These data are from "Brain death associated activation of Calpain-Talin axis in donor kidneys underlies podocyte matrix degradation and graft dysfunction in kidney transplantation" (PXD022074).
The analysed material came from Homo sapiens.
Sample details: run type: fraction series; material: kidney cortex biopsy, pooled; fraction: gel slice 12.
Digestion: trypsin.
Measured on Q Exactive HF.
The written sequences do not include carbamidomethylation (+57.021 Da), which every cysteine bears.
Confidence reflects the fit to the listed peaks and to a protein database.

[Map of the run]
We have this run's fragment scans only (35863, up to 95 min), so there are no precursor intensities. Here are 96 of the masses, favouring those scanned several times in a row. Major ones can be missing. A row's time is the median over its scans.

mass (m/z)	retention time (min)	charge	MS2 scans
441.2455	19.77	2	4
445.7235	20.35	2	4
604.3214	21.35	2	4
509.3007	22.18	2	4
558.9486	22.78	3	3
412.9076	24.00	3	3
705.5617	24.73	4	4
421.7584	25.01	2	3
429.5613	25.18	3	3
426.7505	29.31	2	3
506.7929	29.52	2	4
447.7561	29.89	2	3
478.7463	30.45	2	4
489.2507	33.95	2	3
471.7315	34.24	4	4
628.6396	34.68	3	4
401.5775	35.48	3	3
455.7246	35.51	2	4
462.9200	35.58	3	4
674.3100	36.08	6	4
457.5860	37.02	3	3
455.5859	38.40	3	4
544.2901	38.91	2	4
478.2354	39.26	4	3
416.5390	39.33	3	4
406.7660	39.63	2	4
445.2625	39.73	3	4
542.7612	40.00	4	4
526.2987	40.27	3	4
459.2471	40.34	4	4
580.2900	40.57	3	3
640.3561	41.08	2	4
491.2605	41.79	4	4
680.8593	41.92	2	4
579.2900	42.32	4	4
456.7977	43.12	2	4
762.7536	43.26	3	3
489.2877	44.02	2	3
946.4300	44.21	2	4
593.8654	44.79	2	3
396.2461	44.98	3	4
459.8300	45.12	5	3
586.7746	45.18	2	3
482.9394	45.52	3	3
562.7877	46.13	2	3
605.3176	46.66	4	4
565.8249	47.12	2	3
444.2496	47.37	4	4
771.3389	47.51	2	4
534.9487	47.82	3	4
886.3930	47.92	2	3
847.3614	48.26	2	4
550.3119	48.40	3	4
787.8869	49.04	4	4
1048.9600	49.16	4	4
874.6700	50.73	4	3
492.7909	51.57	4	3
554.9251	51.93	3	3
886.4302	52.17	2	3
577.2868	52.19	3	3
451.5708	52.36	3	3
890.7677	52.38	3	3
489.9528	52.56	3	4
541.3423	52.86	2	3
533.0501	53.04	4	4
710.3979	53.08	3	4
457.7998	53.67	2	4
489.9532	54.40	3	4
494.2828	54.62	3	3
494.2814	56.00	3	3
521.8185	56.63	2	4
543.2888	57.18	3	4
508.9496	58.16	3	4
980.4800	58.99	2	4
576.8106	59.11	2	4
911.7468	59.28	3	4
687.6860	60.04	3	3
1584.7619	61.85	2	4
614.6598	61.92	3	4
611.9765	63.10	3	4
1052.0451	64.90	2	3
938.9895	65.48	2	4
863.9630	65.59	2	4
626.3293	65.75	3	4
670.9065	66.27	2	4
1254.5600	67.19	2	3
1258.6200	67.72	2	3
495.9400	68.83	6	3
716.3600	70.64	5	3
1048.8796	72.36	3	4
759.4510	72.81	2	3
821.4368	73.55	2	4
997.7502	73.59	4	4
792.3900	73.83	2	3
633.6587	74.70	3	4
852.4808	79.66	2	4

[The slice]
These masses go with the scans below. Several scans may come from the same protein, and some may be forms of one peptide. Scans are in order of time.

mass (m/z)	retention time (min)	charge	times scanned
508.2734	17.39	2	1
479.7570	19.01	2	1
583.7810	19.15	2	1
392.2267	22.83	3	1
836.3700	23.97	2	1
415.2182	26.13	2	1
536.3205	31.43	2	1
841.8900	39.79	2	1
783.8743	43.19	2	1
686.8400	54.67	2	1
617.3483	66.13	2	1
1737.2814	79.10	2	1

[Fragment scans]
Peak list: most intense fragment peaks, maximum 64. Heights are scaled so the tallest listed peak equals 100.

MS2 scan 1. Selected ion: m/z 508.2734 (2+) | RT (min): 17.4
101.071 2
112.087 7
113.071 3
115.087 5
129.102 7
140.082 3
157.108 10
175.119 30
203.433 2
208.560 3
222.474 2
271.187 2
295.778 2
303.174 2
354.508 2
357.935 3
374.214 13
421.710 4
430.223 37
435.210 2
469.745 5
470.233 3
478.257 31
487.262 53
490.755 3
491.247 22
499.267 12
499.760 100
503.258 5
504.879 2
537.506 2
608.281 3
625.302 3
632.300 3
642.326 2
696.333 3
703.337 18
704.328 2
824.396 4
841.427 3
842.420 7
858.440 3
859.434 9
Sequences that fit:
- RRAEEAQR - almost certain, 99%
From: Drebrin-like protein (DBNL, Q9UJU6)
Labelled peaks: 101.071 [immonium Q]; 112.087 [immonium R-NH3]; 157.108 [y1-H2O]; 175.119 [y1]; 303.174 [y2]; 374.214 [y3]; 421.710 [y7-NH3++]; 430.223 [y7++]; 499.267 [parent-H2O++]; 499.760 [parent-NH3++]; 503.258 [y4]; 625.302 [b5-NH3]; 632.300 [y5]; 642.326 [b5]; 703.337 [y6]; 824.396 [b7-NH3]; 841.427 [b7]; 859.434 [y7]

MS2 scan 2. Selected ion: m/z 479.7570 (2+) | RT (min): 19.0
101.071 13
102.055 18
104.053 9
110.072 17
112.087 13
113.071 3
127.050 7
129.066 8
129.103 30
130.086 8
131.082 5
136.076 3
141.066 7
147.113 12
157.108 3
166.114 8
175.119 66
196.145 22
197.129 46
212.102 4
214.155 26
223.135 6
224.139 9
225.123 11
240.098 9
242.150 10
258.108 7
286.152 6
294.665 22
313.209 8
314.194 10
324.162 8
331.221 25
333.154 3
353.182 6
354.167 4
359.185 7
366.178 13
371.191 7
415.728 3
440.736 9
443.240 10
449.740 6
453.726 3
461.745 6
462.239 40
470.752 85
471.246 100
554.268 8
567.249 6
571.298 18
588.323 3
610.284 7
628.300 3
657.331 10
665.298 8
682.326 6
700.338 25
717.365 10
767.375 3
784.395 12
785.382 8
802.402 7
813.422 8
Sequences that fit:
- QLEQERR - almost certain, 98%
From: Drebrin-like protein (DBNL, Q9UJU6)
Labelled peaks: 101.071 [a1]; 102.055 [immonium E]; 112.087 [immonium R-NH3]; 157.108 [y1-H2O]; 175.119 [y1]; 214.155 [a2]; 224.139 [b2-H2O]; 225.123 [b2-NH3]; 240.098 [internal-EQ-H2O]; 242.150 [b2]; 258.108 [internal-EQ]; 286.152 [y4-NH3++]; 294.665 [y4++]; 313.209 [y2-H2O]; 314.194 [y2-NH3]; 331.221 [y2]; 353.182 [b3-H2O]; 354.167 [b3-NH3]; 359.185 [y5++]; 371.191 [b3]; 415.728 [y6++]; 443.240 [y3-NH3]; 470.752 [parent-H2O++]; 471.246 [parent-NH3++]; 571.298 [y4-NH3]; 588.323 [y4]; 610.284 [b5-H2O]; 628.300 [b5]; 700.338 [y5-NH3]; 717.365 [y5]; 767.375 [b6-NH3]; 784.395 [b6]; 813.422 [y6-NH3]

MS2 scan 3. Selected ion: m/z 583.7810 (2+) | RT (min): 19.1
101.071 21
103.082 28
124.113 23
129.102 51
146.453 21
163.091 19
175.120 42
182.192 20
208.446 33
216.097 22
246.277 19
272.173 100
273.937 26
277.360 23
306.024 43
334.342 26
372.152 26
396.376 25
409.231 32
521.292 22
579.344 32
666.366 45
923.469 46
Sequences that fit:
- NEQESAVHPR - almost certain, 99%
From: Drebrin-like protein (DBNL, Q9UJU6)
Labelled peaks: 101.071 [immonium Q]; 175.120 [y1]; 216.097 [a2]; 272.173 [y2]; 372.152 [b3]; 409.231 [y3]; 579.344 [y5]; 666.366 [y6]; 923.469 [y8]

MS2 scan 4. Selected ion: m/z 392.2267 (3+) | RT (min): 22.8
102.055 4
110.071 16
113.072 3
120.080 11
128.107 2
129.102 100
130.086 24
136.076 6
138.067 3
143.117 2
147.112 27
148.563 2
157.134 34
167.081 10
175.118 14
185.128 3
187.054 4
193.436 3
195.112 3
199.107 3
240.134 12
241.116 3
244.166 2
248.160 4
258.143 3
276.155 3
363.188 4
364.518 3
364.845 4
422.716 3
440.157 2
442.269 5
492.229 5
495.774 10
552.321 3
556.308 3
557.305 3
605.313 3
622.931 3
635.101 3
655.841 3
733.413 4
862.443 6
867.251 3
Sequences that fit:
- ALKEKIESEK - almost certain, 99%
From: UV excision repair protein RAD23 homolog B (RAD23B, P54727)
Labelled peaks: 102.055 [immonium E]; 129.102 [y1-H2O]; 130.086 [y1-NH3]; 147.112 [y1]; 157.134 [a2]; 185.128 [b2]; 258.143 [y2-H2O]; 276.155 [y2]; 363.188 [y3]; 422.716 [y7-H2O++]; 442.269 [b4]; 492.229 [y4]; 495.774 [y8++]; 552.321 [y9++]; 605.313 [y5]; 733.413 [y6]; 862.443 [y7]

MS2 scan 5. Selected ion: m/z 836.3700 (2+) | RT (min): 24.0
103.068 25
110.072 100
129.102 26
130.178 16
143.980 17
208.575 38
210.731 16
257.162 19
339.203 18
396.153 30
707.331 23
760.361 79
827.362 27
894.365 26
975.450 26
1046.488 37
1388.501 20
Sequences that fit:
- EEHTEAGSAPEMGAQK - highly likely, 90%
From: Sodium/glucose cotransporter 2 (SLC5A2, P31639)
Labelled peaks: 110.072 [immonium H]; 129.102 [y1-H2O]; 257.162 [y2-H2O]; 396.153 [b3]; 760.361 [y7]; 827.362 [parent-H2O++]; 975.450 [y10]; 1046.488 [y11]

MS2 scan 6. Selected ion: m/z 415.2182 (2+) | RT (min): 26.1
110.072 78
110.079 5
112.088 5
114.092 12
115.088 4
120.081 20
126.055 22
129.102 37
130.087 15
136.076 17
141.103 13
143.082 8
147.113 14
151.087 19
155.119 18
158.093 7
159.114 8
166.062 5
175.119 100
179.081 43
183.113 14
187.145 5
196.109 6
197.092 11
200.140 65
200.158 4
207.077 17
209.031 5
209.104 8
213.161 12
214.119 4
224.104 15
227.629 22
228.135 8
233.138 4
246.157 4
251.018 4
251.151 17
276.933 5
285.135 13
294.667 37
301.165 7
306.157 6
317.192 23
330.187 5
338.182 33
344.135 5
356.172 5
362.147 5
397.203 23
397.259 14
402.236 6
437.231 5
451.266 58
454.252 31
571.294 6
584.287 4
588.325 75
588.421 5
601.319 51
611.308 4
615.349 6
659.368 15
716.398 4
Sequences that fit:
- (ac)-QAERGAR - highly likely, 85%
From: Cell death regulator Aven (AVEN, Q9NQS1)
Labelled peaks: 112.088 [immonium R-NH3]; 143.082 [a1]; 158.093 [y1-NH3]; 175.119 [y1]; 214.119 [a2]; 224.104 [b2-H2O]; 246.157 [y2]; 294.667 [y5++]; 330.187 [y6++]; 571.294 [y5-NH3]; 584.287 [b5]; 588.325 [y5]; 659.368 [y6]

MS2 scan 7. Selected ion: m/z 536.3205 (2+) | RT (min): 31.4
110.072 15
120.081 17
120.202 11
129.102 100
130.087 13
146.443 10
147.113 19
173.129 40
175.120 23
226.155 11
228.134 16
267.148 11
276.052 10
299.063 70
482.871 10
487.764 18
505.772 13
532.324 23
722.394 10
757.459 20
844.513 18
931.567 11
Sequences that fit:
- VQSPKPLFR - more likely than not, 80%
From: Prenylcysteine oxidase 1-like (PCYOX1L, Q8NBM8), if the peptide is right
Labelled peaks: 120.081 [immonium F]; 175.120 [y1]; 228.134 [b2]; 532.324 [y4]; 757.459 [y6]; 844.513 [y7]

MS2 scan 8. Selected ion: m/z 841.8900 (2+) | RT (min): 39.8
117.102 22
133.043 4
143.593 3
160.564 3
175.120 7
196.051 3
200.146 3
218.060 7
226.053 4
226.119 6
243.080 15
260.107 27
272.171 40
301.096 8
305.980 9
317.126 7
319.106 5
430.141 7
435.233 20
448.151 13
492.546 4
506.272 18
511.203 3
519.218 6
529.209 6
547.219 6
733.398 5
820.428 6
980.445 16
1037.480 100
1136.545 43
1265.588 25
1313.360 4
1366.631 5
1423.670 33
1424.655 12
Sequences that fit:
- VCGTEVGCSNIAYPR - highly likely, 90%
From: Sodium/glucose cotransporter 2 (SLC5A2, P31639)
Labelled peaks: 133.043 [immonium C(cam)]; 175.120 [y1]; 218.060 [internal-CG]; 260.107 [b2]; 272.171 [y2]; 301.096 [internal-CGT-H2O]; 317.126 [b3]; 319.106 [internal-CGT]; 435.233 [y3]; 448.151 [internal-CGTE]; 506.272 [y4]; 519.218 [a5]; 529.209 [b5-H2O]; 547.219 [b5]; 733.398 [y6]; 820.428 [y7]; 980.445 [y8]; 1037.480 [y9]; 1136.545 [y10]; 1265.588 [y11]; 1366.631 [y12]; 1423.670 [y13]

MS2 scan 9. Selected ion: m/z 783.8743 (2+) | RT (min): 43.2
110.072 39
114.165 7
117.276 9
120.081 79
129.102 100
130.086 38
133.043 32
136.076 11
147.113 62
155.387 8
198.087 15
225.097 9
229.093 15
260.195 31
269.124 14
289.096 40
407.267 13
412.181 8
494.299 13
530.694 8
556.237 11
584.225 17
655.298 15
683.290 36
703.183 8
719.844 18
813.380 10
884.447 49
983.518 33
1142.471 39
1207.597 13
Sequences that fit:
- GACASHVSTMASFLK - almost certain, 99%
From: Drebrin-like protein (DBNL, Q9UJU6)
Labelled peaks: 110.072 [immonium H]; 120.081 [immonium F]; 129.102 [y1-H2O]; 130.086 [y1-NH3]; 133.043 [immonium C(cam)]; 147.113 [y1]; 225.097 [internal-SH]; 260.195 [y2]; 289.096 [b3]; 407.267 [y3]; 494.299 [y4]; 584.225 [b6]; 655.298 [a7]; 683.290 [b7]; 719.844 [y13++]; 884.447 [y8]; 983.518 [y9]; 1142.471 [b12-H2O]; 1207.597 [y11]

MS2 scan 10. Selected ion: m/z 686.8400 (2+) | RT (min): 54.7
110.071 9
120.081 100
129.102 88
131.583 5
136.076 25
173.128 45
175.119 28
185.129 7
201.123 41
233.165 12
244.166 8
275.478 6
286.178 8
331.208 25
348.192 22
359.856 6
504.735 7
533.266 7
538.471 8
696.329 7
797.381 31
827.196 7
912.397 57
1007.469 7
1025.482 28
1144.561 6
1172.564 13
Sequences that fit:
- SLFIDTYSDVGR - almost certain, 99%
From: F-box only protein 3 (FBXO3, Q9UK99)
Labelled peaks: 120.081 [immonium F]; 136.076 [immonium Y]; 173.128 [a2]; 175.119 [y1]; 201.123 [b2]; 331.208 [y3]; 348.192 [b3]; 504.735 [y9-NH3++]; 533.266 [y5]; 696.329 [y6]; 797.381 [y7]; 912.397 [y8]; 1007.469 [y9-H2O]; 1025.482 [y9]; 1172.564 [y10]

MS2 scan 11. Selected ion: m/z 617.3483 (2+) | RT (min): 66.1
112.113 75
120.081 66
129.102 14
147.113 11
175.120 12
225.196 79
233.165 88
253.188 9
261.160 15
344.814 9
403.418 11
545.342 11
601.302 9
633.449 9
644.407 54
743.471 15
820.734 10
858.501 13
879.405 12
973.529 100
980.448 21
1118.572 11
Sequences that fit:
- FIDDVVSAVLR - almost certain, 99%
From: Prenylcysteine oxidase 1-like (PCYOX1L, Q8NBM8)
Labelled peaks: 120.081 [immonium F]; 175.120 [y1]; 233.165 [a2]; 261.160 [b2]; 545.342 [y5]; 644.407 [y6]; 743.471 [y7]; 858.501 [y8]; 973.529 [y9]

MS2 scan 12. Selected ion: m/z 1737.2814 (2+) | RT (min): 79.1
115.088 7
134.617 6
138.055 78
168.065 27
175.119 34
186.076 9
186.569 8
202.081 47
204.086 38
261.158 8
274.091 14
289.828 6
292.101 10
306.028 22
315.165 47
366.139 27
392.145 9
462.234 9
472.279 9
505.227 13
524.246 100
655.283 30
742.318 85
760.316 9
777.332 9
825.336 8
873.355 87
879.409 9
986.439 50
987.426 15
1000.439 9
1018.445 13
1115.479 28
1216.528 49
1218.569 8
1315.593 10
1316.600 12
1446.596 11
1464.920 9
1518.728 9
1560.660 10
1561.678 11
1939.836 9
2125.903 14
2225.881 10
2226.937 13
Sequences that fit:
- SNLFEDATSALVTGQSYENMVTEIMSMGYER - almost certain, 99%
From: UV excision repair protein RAD23 homolog B (RAD23B, P54727)
Labelled peaks: 175.119 [y1]; 202.081 [b2]; 261.158 [internal-LF]; 315.165 [b3]; 392.145 [internal-FED]; 462.234 [b4]; 505.227 [internal-LFED]; 524.246 [y4]; 655.283 [y5]; 742.318 [y6]; 760.316 [b7-NH3]; 777.332 [b7]; 873.355 [y7]; 986.439 [y8]; 1018.445 [b10-H2O]; 1115.479 [y9]; 1216.528 [y10]; 1315.593 [y11]; 1316.600 [y11 isotope]; 1560.660 [y13]; 1939.836 [y16]

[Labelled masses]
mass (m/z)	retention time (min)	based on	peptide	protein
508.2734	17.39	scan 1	RRAEEAQR	DBNL
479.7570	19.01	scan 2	QLEQERR	DBNL
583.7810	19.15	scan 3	NEQESAVHPR	DBNL
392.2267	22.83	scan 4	ALKEKIESEK	RAD23B
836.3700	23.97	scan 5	EEHTEAGSAPEMGAQK	SLC5A2
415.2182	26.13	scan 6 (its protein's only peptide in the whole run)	(ac)-QAERGAR	AVEN (rests on one peptide)
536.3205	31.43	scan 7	VQSPKPLFR (uncertain)	PCYOX1L, if the peptide is right
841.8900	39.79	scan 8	VCGTEVGCSNIAYPR	SLC5A2
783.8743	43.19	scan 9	GACASHVSTMASFLK	DBNL
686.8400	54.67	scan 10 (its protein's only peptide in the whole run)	SLFIDTYSDVGR	FBXO3 (rests on one peptide)
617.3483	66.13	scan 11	FIDDVVSAVLR	PCYOX1L
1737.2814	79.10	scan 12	SNLFEDATSALVTGQSYENMVTEIMSMGYER	RAD23B

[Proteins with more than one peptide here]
- Scans 1, 2, 3 and 9: 4 peptides of Drebrin-like protein (DBNL, Q9UJU6). These scans cover residues 95-109, 196-210 and 249-258 of its 430 residues.
- Scans 4 and 12: 2 peptides of UV excision repair protein RAD23 homolog B (RAD23B, P54727). These scans cover residues 25-34 and 174-204 of its 409 residues.
- Scans 5 and 8: 2 peptides of Sodium/glucose cotransporter 2 (SLC5A2, P31639). These scans cover residues 2-17 and 354-368 of its 672 residues.